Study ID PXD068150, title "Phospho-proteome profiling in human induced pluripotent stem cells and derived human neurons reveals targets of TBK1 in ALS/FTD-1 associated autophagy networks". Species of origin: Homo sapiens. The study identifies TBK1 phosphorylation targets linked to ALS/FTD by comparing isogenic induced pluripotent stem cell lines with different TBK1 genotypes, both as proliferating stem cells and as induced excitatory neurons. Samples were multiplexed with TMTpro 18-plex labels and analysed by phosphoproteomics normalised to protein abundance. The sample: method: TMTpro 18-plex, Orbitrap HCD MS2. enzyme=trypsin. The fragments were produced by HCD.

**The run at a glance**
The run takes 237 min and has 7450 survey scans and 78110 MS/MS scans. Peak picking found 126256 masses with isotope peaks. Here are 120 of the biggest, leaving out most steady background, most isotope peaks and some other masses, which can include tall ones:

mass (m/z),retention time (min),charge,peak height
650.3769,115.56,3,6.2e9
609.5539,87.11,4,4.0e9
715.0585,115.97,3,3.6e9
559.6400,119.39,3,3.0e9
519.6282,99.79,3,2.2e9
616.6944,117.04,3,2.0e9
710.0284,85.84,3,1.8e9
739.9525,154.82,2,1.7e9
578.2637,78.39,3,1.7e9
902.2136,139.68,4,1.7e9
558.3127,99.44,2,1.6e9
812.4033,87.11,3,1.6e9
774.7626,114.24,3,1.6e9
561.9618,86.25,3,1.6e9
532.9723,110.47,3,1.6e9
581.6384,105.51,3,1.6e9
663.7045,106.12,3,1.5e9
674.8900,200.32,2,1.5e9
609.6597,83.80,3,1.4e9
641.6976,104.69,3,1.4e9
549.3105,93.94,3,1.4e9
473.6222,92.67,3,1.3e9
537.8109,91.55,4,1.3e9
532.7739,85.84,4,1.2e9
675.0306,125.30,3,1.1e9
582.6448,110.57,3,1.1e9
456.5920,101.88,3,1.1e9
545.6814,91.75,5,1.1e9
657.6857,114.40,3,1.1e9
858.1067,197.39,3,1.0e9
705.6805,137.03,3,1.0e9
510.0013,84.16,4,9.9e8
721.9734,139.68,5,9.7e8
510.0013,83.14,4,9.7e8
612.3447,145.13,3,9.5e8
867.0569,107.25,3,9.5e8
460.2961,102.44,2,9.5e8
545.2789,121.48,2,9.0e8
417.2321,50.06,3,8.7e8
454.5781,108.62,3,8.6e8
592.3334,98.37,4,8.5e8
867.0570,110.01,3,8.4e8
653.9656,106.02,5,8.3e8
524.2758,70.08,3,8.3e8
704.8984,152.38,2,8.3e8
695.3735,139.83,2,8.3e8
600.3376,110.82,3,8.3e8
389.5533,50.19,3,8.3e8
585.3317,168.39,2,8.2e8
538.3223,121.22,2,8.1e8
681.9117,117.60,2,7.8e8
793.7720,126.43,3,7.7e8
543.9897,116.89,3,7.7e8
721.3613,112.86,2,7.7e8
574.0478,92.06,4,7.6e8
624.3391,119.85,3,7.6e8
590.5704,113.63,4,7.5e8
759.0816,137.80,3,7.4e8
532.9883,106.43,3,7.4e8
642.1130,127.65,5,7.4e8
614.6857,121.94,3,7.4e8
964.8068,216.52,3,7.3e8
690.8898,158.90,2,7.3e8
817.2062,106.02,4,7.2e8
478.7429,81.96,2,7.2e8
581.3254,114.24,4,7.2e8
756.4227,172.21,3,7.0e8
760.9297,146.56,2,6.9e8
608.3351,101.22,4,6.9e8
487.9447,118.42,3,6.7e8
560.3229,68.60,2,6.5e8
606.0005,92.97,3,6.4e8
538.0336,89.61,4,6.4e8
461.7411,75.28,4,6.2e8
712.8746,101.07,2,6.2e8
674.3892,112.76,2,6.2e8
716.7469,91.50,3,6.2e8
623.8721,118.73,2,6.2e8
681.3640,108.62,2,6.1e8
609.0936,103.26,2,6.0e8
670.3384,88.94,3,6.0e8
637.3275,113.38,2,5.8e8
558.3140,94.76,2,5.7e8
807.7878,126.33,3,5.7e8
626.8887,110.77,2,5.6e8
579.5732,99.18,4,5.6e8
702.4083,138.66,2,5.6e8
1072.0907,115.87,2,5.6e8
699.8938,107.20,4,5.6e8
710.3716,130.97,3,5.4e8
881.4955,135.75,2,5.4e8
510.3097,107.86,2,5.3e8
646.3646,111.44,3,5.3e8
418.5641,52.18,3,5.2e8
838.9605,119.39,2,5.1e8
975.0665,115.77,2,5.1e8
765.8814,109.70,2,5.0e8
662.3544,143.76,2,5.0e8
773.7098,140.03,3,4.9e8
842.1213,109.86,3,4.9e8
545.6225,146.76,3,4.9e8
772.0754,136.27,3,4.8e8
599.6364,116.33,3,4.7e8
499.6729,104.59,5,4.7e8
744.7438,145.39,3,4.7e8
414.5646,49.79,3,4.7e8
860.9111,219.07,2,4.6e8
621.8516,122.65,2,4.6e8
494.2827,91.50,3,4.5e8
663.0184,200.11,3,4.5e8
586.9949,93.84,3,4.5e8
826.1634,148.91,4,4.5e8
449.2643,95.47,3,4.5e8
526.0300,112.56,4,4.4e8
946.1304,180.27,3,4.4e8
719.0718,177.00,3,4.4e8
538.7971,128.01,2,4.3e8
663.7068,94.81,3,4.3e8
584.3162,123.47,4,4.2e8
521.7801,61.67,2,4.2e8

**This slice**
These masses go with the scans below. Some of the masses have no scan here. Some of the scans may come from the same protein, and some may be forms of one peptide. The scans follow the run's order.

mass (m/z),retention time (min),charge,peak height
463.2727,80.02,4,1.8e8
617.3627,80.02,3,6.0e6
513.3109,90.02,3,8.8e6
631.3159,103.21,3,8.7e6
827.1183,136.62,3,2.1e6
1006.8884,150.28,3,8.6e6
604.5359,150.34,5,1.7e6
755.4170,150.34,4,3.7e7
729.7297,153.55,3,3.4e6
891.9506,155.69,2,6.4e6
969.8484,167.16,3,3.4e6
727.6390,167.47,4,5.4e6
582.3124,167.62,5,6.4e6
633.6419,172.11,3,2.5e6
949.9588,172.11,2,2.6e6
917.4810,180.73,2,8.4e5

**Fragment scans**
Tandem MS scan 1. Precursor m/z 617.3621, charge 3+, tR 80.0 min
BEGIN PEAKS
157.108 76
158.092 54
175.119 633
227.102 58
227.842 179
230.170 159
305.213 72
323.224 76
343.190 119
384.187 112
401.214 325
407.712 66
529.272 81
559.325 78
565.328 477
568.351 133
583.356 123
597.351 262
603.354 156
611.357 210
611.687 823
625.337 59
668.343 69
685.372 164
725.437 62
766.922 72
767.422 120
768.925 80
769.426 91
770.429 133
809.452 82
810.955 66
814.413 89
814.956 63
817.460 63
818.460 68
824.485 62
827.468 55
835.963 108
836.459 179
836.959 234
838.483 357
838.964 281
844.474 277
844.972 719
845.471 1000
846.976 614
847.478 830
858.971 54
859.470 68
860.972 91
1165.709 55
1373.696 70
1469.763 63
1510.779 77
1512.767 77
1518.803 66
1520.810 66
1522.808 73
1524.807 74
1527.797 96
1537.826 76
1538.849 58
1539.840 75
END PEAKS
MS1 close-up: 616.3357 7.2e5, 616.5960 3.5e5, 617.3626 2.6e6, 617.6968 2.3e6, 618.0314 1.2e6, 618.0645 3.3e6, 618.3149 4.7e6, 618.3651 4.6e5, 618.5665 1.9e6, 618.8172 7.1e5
Peak labels:
ion	m/z
y1	175.119
y3	401.214
y5	685.372
y5(2+)	343.190
y6	814.413
y6(2+)	407.712
b5	1165.709
b5(2+)	583.356
b7(2+)	725.437
b9(2+)	838.483
y1-H2O	157.108
y1-NH3	158.092
y3-NH3	384.187
y5-NH3	668.343
precursor-H2O(3+)	611.357
precursor-NH3(3+)	611.687
cleaved tag	305.213
Proposed sequence: (+304.21)-GK(+304.21)LEEQRPER (90%)
From: Translationally-controlled tumor protein (TPT1, P13693)

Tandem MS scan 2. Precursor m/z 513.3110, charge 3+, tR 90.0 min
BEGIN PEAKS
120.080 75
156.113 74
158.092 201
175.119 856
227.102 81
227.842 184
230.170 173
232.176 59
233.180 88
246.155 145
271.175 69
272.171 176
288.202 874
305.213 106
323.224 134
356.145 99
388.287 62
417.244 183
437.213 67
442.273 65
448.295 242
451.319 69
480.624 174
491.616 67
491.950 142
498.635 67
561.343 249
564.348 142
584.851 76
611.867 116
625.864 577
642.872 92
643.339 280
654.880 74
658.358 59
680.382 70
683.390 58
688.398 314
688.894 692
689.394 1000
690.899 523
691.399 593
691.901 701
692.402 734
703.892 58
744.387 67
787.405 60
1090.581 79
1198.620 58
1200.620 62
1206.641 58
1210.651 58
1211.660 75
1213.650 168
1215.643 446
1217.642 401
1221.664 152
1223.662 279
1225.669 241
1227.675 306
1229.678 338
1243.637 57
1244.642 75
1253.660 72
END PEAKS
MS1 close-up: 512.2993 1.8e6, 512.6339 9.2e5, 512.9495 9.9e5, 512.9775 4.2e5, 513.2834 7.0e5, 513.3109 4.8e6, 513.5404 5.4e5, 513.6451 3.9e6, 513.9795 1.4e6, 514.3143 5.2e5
Peak labels:
ion	m/z
y1	175.119
y2	288.202
y3	417.244
y5	643.339
y6	744.387
b3(2+)	448.295
b5(2+)	561.343
b6(2+)	625.864
y1-NH3	158.092
y2-NH3	271.175
int(PEE)	356.145
cleaved tag	305.213
Proposed sequence: (+304.21)-GK(+304.21)TPEEIR (99%)
From: S-phase kinase-associated protein 1 (SKP1, P63208)

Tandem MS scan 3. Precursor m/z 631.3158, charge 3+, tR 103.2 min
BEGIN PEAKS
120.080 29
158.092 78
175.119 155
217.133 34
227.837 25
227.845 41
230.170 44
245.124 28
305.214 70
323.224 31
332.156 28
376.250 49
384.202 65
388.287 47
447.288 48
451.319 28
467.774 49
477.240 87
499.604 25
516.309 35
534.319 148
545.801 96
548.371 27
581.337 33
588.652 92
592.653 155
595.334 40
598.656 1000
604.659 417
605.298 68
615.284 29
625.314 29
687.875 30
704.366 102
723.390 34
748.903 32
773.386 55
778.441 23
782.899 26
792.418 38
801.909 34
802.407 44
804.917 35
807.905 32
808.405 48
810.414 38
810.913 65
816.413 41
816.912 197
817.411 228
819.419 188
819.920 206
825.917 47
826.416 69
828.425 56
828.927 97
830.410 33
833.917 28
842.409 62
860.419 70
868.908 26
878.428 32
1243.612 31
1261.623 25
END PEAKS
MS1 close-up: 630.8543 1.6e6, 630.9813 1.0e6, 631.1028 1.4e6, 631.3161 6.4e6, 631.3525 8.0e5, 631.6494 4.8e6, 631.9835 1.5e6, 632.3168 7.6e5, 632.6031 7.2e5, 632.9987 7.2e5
Peak labels:
ion	m/z
y1	175.119
y5	477.240
y6	605.298
y7	704.366
b1	376.250
b2	447.288
b3	534.319
b5	778.441
b6(2+)	467.774
y1-NH3	158.092
y2-NH3	245.124
y3-NH3	332.156
y8-H3PO4	773.386
y9-H3PO4	860.419
b3-H2O	516.309
b8-H3PO4(2+)	545.801
b9-H3PO4(2+)	595.334
b11-H3PO4(2+)	687.875
b12-H3PO4(2+)	723.390
precursor-H3PO4(3+)	598.656
precursor-H2O(3+)	625.314
imm(F)	120.080
cleaved tag	305.214
Proposed sequence: (+304.21)-AASPFRSS(+79.97)VQGASSR (85%) / (+304.21)-AASPFRS(+79.97)SVQGASSR (10%)
From: BAG family molecular chaperone regulator 3 (BAG3, O95817)

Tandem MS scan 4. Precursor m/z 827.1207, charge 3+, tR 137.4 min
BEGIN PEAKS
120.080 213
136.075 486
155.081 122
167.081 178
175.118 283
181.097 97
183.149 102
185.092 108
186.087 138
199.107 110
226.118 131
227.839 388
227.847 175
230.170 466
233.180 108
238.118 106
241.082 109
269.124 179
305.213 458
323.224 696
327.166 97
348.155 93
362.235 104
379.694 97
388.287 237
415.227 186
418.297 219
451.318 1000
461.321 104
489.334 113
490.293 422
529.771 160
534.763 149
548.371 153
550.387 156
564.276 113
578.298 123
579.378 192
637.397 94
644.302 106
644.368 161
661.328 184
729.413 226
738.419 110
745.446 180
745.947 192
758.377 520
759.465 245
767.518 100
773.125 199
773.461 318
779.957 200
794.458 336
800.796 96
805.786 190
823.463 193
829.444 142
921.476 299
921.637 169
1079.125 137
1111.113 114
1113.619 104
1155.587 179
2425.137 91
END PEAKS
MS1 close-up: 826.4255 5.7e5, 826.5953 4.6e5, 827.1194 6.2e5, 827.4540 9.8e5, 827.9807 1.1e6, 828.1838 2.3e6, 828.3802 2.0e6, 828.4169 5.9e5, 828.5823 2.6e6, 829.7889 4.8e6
Peak labels:
ion	m/z
y1	451.318
y3	579.378
y5	823.463
b1	418.297
b2	489.334
b3	921.637
b3(2+)	461.321
b9(2+)	745.446
y5-CH4SO	759.465
b10-H3PO4(2+)	779.957
precursor-H3PO4(3+)	794.458
precursor-CH4SO(3+)	805.786
cleaved tag	305.213
b9(2+) iso1	745.947
Proposed sequence: (+304.21)-LAK(+304.21)PGEGLDS(+79.97)PM(+15.99)GAK(+304.21) (99%)
From: SH3 and multiple ankyrin repeat domains protein 2 (SHANK2, Q9UPX8)

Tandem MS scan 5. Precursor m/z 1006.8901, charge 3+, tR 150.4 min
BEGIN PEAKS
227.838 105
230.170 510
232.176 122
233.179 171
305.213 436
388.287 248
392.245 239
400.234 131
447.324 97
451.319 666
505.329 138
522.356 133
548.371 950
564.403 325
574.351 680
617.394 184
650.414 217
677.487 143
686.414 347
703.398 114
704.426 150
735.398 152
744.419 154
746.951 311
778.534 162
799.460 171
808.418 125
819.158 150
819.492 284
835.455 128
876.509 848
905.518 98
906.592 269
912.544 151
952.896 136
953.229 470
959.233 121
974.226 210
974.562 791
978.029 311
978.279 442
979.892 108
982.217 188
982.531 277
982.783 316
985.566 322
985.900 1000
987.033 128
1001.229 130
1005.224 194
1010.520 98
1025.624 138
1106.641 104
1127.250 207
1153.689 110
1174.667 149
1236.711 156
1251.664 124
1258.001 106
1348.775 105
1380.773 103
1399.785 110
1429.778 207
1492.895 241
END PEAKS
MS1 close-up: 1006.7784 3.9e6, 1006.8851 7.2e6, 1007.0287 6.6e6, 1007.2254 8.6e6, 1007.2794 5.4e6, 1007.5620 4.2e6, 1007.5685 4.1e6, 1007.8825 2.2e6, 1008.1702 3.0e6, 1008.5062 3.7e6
Peak labels:
ion	m/z
y1	451.319
y2	522.356
y4	650.414
y6	876.509
y9	1492.895
y9(2+)	746.951
b1	392.245
b2	505.329
b6	1010.520
b8	1251.664
b3-H3PO4	574.351
b5-H3PO4	799.460
b6-H3PO4	912.544
b7-H3PO4	1025.624
b8-H3PO4	1153.689
a6	982.531
precursor-H3PO4(3+)	974.226
int(PSK(+304.21))	617.394
cleaved tag	305.213
Proposed sequence: (+304.21)-SLS(+79.97)PQLLQQM(+15.99)PSK(+304.21)PEGAAK(+304.21) (99%)
From: SH3 and multiple ankyrin repeat domains protein 2 (SHANK2, Q9UPX8)
Probable second peptide in the scan: (+304.21)-M(+15.99)IQDGK(+304.21)GDVTITNDGATILK(+304.21) (3+, m/z 1006.90): y2 564.403, y3 677.487, y4 778.534, b4 808.418, y6 906.592, y9 1236.711

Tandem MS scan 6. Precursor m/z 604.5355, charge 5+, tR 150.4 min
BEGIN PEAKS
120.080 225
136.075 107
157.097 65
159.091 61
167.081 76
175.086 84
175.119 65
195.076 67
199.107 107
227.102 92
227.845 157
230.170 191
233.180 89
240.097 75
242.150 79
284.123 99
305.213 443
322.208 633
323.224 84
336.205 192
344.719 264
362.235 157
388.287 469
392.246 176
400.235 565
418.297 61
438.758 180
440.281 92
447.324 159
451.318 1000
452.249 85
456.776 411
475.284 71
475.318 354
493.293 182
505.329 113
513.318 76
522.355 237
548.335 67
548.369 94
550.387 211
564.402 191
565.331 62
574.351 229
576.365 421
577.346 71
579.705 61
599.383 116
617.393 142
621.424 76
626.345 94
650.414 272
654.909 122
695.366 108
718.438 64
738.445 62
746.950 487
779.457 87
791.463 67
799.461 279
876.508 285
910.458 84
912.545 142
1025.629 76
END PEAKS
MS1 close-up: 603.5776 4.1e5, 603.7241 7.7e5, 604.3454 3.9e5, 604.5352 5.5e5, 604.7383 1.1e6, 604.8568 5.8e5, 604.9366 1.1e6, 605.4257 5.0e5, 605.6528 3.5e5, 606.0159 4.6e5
Same neutral mass as scan 5, at another charge and at about the same time. The peaks in common include scan 5's b1, b2, y1, y2, y4, y6 and y9(2+).
Peak labels:
ion	m/z
y1	451.318
y2	522.355
y4	650.414
y5	779.457
y6	876.508
y6(2+)	438.758
y7(2+)	654.909
y9(2+)	746.950
b1	392.246
b2	505.329
y3-NH3	576.365
b3-H3PO4	574.351
b5-H3PO4	799.461
b6-H3PO4	912.545
b7-H3PO4	1025.629
int(PEG)	284.123
int(PSK(+304.21)-H2O)	599.383
int(PSK(+304.21))	617.393
cleaved tag	305.213
Proposed sequence: (+304.21)-SLS(+79.97)PQLLQQM(+15.99)PSK(+304.21)PEGAAK(+304.21) (99%)
From: SH3 and multiple ankyrin repeat domains protein 2 (SHANK2, Q9UPX8)

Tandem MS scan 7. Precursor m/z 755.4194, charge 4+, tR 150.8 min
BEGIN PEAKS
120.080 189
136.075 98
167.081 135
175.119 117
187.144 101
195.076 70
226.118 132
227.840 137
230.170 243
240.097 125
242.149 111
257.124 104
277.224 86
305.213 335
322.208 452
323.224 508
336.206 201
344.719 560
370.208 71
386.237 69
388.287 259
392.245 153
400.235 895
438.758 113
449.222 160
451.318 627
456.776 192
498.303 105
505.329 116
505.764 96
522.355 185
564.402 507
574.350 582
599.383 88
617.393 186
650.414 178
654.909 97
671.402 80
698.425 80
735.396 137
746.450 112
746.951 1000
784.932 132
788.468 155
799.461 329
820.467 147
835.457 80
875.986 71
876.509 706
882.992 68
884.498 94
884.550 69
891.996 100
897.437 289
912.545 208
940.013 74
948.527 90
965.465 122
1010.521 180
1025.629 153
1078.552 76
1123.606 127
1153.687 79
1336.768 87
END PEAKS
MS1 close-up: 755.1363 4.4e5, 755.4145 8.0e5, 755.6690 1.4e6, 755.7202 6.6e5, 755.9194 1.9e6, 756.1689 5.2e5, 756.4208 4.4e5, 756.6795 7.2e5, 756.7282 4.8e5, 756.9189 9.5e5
Same neutral mass as scan 5, at another charge and at about the same time. Shared peaks include scan 5's b1, b2, b6, y1, y2, y4, y6 and y9(2+).
Peak labels:
ion	m/z
y1	451.318
y2	522.355
y4	650.414
y6	876.509
y6(2+)	438.758
y7(2+)	654.909
y8(2+)	698.425
y9(2+)	746.951
y9(3+)	498.303
y10(2+)	820.467
y11(2+)	884.498
y12(2+)	948.527
b1	392.245
b2	505.329
b5	897.437
b6	1010.521
b7	1123.606
y10-CH4SO(2+)	788.468
y11-NH3(2+)	875.986
y12-NH3(2+)	940.013
b3-H3PO4	574.350
b4-H3PO4	671.402
b5-H3PO4	799.461
b6-H3PO4	912.545
b7-H3PO4	1025.629
b8-H3PO4	1153.687
int(PQ)	226.118
int(QL)	242.149
int(QQ)	257.124
int(LQQ)	370.208
int(PSK(+304.21)-H2O)	599.383
int(PSK(+304.21))	617.393
cleaved tag	305.213
Proposed sequence: (+304.21)-SLS(+79.97)PQLLQQM(+15.99)PSK(+304.21)PEGAAK(+304.21) (99%)
From: SH3 and multiple ankyrin repeat domains protein 2 (SHANK2, Q9UPX8)

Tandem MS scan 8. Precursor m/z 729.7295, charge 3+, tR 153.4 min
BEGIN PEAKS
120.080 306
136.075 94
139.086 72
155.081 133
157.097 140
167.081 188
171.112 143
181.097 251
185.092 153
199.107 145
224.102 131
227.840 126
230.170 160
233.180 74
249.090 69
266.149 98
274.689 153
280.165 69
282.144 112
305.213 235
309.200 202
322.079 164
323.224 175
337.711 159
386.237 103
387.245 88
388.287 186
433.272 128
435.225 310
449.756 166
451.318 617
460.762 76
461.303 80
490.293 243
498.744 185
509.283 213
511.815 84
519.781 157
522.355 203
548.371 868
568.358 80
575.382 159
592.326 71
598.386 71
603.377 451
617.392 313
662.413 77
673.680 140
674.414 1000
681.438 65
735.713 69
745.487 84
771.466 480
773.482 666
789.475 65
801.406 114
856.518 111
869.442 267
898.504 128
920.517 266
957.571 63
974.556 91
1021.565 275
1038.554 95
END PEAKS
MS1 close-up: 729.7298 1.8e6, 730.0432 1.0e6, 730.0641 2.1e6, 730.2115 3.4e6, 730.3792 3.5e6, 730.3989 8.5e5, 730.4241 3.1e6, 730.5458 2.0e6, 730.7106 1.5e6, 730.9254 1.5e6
Peak labels:
ion	m/z
y1	451.318
y2	548.371
y2(2+)	274.689
y5	869.442
y5(2+)	435.225
b1	433.272
b2	490.293
b3	603.377
b4	674.414
b5	773.482
b6	920.517
b7	1021.565
y3-H3PO4	617.392
y3-H3PO4(2+)	309.200
y4-H3PO4(2+)	337.711
y5-H3PO4	771.466
y5-H3PO4(2+)	386.237
b6-CH4SO	856.518
b7-CH4SO	957.571
a3	575.382
a5	745.487
int(PG)	155.081
int(GI)	171.112
int(TP-H2O)	181.097
int(TP)	199.107
int(M(+15.99)T)	249.090
int(PGS(+79.97))	322.079
cleaved tag	305.213
Proposed sequence: (+304.21)-QGIAVM(+15.99)TPTVPGS(+79.97)PK(+304.21) (99%)
From: SH3 and multiple ankyrin repeat domains protein 2 (SHANK2, Q9UPX8)

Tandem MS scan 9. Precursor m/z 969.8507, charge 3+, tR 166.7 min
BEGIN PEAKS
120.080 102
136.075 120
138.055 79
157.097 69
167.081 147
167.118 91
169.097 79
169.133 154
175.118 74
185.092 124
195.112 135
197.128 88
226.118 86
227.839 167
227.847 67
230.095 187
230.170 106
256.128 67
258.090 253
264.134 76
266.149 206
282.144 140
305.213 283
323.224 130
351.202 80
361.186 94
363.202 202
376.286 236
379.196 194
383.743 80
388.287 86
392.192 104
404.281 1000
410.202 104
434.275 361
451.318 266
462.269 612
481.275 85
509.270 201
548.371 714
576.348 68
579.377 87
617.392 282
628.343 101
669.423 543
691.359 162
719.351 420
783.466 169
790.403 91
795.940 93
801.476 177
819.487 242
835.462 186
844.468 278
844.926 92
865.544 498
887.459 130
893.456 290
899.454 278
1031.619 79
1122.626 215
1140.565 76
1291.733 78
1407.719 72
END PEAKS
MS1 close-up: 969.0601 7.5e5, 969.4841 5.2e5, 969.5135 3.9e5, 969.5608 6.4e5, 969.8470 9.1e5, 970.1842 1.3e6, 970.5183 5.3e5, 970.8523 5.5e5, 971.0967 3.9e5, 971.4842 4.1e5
Peak labels:
ion	m/z
y1	451.318
y2	548.371
y5	899.454
y11	1407.719
y14(2+)	844.926
y15(2+)	893.456
b1	404.281
b4	669.423
b6	865.544
b8	1122.626
y3-H3PO4	617.392
y5-H3PO4	801.476
y14-H3PO4(2+)	795.940
y15-H3PO4(2+)	844.468
a1	376.286
int(PS-CO)	157.097
int(PS-H2O)	167.081
int(PP-CO)	167.118
int(PA)	169.097
int(PV-CO)	169.133
int(PS)	185.092
int(PP)	195.112
int(PV)	197.128
int(PC(+57.02)-CO)	230.095
int(PSA)	256.128
int(PC(+57.02))	258.090
int(PPS-H2O)	264.134
int(PPA)	266.149
int(PPS)	282.144
int(PPAP)	363.202
int(PPPS)	379.196
int(PGPSA)	410.202
int(PPAPV)	462.269
int(PGPSAV)	509.270
cleaved tag	305.213
Proposed sequence: (+304.21)-VPPAPVPC(+57.02)PPPSPGPSAVPSS(+79.97)PK(+304.21) (85%) / something else (15%)
From: BAG family molecular chaperone regulator 3 (BAG3, O95817)

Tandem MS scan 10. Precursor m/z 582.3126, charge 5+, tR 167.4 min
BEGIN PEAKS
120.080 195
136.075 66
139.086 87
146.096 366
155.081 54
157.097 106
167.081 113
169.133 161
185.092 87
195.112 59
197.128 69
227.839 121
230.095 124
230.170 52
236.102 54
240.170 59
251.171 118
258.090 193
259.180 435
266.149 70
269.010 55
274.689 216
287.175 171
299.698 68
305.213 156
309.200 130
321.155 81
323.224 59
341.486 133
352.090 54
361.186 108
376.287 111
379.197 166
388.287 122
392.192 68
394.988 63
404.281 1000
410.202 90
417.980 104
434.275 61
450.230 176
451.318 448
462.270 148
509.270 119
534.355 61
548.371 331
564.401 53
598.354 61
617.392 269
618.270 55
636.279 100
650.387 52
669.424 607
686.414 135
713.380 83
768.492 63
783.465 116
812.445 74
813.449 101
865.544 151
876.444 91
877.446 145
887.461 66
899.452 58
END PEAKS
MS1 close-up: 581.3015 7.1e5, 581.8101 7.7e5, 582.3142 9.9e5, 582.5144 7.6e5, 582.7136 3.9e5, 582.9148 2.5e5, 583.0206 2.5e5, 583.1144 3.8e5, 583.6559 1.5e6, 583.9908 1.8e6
Same neutral mass as scan 9, in a different charge state. Shared peaks include scan 9's b1, b4, b6, y1, y2 and y5.
Peak labels:
ion	m/z
y1	451.318
y2	548.371
y2(2+)	274.689
y5	899.452
y5(2+)	450.230
b1	404.281
b4	669.424
b6	865.544
y3-H3PO4	617.392
y3-H3PO4(2+)	309.200
a1	376.287
int(PPA)	266.149
int(PSS(+79.97))	352.090
int(PPPS)	379.197
int(PGPSA)	410.202
int(PPAPV)	462.270
int(PGPSAV)	509.270
int(PC(+57.02)PPPS)	636.279
cleaved tag	305.213
Proposed sequence: (+304.21)-VPPAPVPC(+57.02)PPPSPGPSAVPSS(+79.97)PK(+304.21) (90%)
From: BAG family molecular chaperone regulator 3 (BAG3, O95817)

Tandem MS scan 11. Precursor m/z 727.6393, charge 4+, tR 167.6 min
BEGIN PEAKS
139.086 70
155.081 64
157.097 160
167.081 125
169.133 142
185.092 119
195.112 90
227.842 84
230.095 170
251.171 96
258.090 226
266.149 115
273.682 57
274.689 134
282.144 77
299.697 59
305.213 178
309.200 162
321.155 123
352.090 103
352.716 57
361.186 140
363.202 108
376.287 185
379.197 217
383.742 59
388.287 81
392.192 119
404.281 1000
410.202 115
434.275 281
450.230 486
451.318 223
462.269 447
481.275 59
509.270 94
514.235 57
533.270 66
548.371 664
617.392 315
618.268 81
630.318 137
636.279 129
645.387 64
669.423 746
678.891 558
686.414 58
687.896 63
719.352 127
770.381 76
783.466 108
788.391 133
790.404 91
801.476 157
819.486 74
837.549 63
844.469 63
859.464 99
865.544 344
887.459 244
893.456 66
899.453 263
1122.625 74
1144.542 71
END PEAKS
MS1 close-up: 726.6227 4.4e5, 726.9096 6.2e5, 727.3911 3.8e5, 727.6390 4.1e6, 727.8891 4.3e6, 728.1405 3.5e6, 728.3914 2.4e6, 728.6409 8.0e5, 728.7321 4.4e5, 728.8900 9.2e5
The same neutral mass as scan 10, at another charge and at about the same time. Shared peaks include that scan's b1, b4, b6, y1, y2, y2(2+), y5 and y5(2+).
Peak labels:
ion	m/z
y1	451.318
y2	548.371
y2(2+)	274.689
y5	899.453
y5(2+)	450.230
y15(2+)	893.456
b1	404.281
b4	669.423
b6	865.544
b8	1122.625
y3-H3PO4	617.392
y3-H3PO4(2+)	309.200
y4-H3PO4(2+)	352.716
y5-H3PO4	801.476
y15-H3PO4(2+)	844.469
a1	376.287
a6	837.549
int(PG)	155.081
int(PS-CO)	157.097
int(PS-H2O)	167.081
int(PS)	185.092
int(PP)	195.112
int(PC(+57.02)-CO)	230.095
int(PC(+57.02))	258.090
int(PPA)	266.149
int(PPS)	282.144
int(PSS(+79.97))	352.090
int(PPAP)	363.202
int(PPPS)	379.197
int(PGPSA)	410.202
int(PPAPV)	462.269
int(PGPSAV)	509.270
int(PPPSPG)	533.270
int(PC(+57.02)PPPS)	636.279
cleaved tag	305.213
Proposed sequence: (+304.21)-VPPAPVPC(+57.02)PPPSPGPSAVPSS(+79.97)PK(+304.21) (90%)
From: BAG family molecular chaperone regulator 3 (BAG3, O95817)

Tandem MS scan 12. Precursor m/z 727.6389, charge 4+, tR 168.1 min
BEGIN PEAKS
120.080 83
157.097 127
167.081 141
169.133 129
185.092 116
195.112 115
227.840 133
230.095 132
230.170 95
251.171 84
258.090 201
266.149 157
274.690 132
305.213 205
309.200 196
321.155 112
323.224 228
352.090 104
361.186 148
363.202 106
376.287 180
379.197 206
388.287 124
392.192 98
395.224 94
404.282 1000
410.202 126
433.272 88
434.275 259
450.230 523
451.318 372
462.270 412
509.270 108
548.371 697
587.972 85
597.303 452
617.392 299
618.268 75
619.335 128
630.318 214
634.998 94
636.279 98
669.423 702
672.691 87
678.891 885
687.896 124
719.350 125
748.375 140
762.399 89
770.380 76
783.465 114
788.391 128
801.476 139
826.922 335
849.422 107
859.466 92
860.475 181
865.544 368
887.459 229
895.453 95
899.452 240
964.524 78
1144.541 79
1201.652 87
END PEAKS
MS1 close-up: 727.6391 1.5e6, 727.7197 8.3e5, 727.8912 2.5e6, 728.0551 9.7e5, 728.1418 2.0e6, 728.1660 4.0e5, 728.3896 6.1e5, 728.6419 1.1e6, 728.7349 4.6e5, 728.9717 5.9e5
The same neutral mass as scan 10, at another charge. Shared peaks include that scan's b1, b4, b6, y1, y2, y2(2+), y5 and y5(2+).
Peak labels:
ion	m/z
y1	451.318
y2	548.371
y2(2+)	274.690
y5	899.452
y5(2+)	450.230
b1	404.282
b4	669.423
b6	865.544
y3-H3PO4	617.392
y3-H3PO4(2+)	309.200
y5-H3PO4	801.476
a1	376.287
int(PPA)	266.149
int(PSS(+79.97))	352.090
int(PPAP)	363.202
int(PPPS)	379.197
int(PGPSA)	410.202
int(PPAPV)	462.270
int(PGPSAV)	509.270
int(PC(+57.02)PPPS)	636.279
cleaved tag	305.213
Proposed sequence: (+304.21)-VPPAPVPC(+57.02)PPPSPGPSAVPSS(+79.97)PK(+304.21) (90%)
From: BAG family molecular chaperone regulator 3 (BAG3, O95817)

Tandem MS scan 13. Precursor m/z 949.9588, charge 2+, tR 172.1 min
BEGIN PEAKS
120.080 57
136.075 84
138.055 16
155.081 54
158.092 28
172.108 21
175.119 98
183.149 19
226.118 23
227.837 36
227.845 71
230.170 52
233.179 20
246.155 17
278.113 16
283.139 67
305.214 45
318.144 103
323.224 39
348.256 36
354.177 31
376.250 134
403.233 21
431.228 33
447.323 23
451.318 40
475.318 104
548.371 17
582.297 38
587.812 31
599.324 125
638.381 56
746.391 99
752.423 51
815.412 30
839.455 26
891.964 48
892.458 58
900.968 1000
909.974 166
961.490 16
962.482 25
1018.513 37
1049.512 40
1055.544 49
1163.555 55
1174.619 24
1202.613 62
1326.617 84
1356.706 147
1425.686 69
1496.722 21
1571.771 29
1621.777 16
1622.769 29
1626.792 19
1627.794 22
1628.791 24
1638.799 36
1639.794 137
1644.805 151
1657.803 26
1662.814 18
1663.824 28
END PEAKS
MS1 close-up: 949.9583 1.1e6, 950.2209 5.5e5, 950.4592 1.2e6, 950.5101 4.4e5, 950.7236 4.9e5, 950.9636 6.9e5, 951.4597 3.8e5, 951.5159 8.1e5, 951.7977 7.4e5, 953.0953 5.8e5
Peak labels:
ion	m/z
y1	175.119
y2	246.155
y6	599.324
y7	746.391
b1	376.250
b2	475.318
b3	638.381
b4	752.423
b5	839.455
y1-NH3	158.092
y6-NH3	582.297
y8-H3PO4	815.412
y9-H3PO4	962.482
y10-H3PO4	1049.512
y11-H3PO4	1163.555
y12-H3PO4	1326.617
y13-H3PO4	1425.686
b7-H3PO4	1055.544
b8-H3PO4	1202.613
a1	348.256
a2	447.323
precursor-H3PO4(2+)	900.968
int(PG)	155.081
int(YN)	278.113
int(PGQ)	283.139
int(PGQA)	354.177
imm(F)	120.080
imm(Y)	136.075
cleaved tag	305.214
Proposed sequence: (+304.21)-AVYNSFS(+79.97)FPGQAAR (99%)
From: CCR4-NOT transcription complex subunit 4 (CNOT4, O95628)

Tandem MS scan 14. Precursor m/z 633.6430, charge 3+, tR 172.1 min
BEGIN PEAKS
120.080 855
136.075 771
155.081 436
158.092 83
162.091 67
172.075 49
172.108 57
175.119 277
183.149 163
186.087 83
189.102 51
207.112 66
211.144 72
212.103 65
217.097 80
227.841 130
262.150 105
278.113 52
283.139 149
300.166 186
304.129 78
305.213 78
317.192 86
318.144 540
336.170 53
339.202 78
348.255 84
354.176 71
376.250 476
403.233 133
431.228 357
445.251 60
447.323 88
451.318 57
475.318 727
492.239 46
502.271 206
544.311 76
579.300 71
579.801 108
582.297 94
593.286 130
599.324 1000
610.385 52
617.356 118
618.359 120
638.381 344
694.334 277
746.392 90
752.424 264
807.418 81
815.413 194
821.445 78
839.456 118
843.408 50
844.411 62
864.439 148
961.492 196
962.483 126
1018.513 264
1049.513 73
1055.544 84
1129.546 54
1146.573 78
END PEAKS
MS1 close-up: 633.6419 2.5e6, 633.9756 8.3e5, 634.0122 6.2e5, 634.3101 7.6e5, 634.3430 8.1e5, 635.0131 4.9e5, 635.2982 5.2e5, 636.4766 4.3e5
Same neutral mass as scan 13, in a different charge state and at about the same time. Recurring here: scan 13's b1, b2, b3, b4, b5, y1, y6 and y7.
Peak labels:
ion	m/z
y1	175.119
y3	317.192
y4	445.251
y5	502.271
y6	599.324
y6(2+)	300.166
y7	746.392
b1	376.250
b2	475.318
b3	638.381
b4	752.424
b5	839.456
y1-NH3	158.092
y6-NH3	582.297
y8-H3PO4	815.413
y9-H3PO4	962.483
y10-H3PO4	1049.513
b5-H2O	821.445
b7-H3PO4	1055.544
a1	348.255
a2	447.323
a3	610.385
int(PG)	155.081
int(GQ)	186.087
int(YN)	278.113
int(PGQ)	283.139
int(PGQA)	354.176
imm(F)	120.080
imm(Y)	136.075
cleaved tag	305.213
Proposed sequence: (+304.21)-AVYNSFS(+79.97)FPGQAAR (99%)
From: CCR4-NOT transcription complex subunit 4 (CNOT4, O95628)

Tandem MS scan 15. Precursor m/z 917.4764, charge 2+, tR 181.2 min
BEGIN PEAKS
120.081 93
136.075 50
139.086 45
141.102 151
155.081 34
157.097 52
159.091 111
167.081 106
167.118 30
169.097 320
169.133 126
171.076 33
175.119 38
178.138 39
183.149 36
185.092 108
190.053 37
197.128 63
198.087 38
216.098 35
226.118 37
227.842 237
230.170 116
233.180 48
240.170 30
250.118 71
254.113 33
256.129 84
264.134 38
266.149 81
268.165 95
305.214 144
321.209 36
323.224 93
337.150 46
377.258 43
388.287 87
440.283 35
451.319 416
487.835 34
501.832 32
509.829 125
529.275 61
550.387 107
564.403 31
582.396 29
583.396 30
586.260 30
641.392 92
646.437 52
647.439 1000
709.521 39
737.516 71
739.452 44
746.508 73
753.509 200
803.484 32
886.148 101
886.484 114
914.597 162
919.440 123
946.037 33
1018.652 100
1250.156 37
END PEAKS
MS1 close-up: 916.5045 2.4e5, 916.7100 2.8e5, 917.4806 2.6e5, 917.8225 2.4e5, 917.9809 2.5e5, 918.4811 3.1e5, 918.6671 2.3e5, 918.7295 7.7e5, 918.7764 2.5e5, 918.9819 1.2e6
Peak labels: none made
Proposed sequence: unidentified

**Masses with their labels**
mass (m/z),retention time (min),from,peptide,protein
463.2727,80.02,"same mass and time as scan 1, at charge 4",(+304.21)-GK(+304.21)LEEQRPER,TPT1
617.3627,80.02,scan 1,(+304.21)-GK(+304.21)LEEQRPER,TPT1
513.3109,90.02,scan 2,(+304.21)-GK(+304.21)TPEEIR,SKP1
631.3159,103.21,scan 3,(+304.21)-AASPFRSS(+79.97)VQGASSR (site uncertain),BAG3
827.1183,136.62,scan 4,(+304.21)-LAK(+304.21)PGEGLDS(+79.97)PM(+15.99)GAK(+304.21),SHANK2
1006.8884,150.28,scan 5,(+304.21)-SLS(+79.97)PQLLQQM(+15.99)PSK(+304.21)PEGAAK(+304.21),SHANK2
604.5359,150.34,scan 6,(+304.21)-SLS(+79.97)PQLLQQM(+15.99)PSK(+304.21)PEGAAK(+304.21),SHANK2
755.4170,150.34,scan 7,(+304.21)-SLS(+79.97)PQLLQQM(+15.99)PSK(+304.21)PEGAAK(+304.21),SHANK2
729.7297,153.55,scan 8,(+304.21)-QGIAVM(+15.99)TPTVPGS(+79.97)PK(+304.21),SHANK2
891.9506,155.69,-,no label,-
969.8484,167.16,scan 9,(+304.21)-VPPAPVPC(+57.02)PPPSPGPSAVPSS(+79.97)PK(+304.21),BAG3
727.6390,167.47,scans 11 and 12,(+304.21)-VPPAPVPC(+57.02)PPPSPGPSAVPSS(+79.97)PK(+304.21),BAG3
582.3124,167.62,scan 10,(+304.21)-VPPAPVPC(+57.02)PPPSPGPSAVPSS(+79.97)PK(+304.21),BAG3
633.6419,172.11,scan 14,(+304.21)-AVYNSFS(+79.97)FPGQAAR,CNOT4
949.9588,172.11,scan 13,(+304.21)-AVYNSFS(+79.97)FPGQAAR,CNOT4
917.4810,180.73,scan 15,no label,-

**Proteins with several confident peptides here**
- Scans 3, 9, 10, 11 and 12: 2 peptides of BAG family molecular chaperone regulator 3 (BAG3, O95817). These scans cover residues 262-276 and 366-388 of its 575 residues.
- Scans 4, 5, 6, 7 and 8: 3 peptides of SH3 and multiple ankyrin repeat domains protein 2 (SHANK2, Q9UPX8). These scans cover residues 444-462, 819-833 and 1639-1653 of its 1849 residues.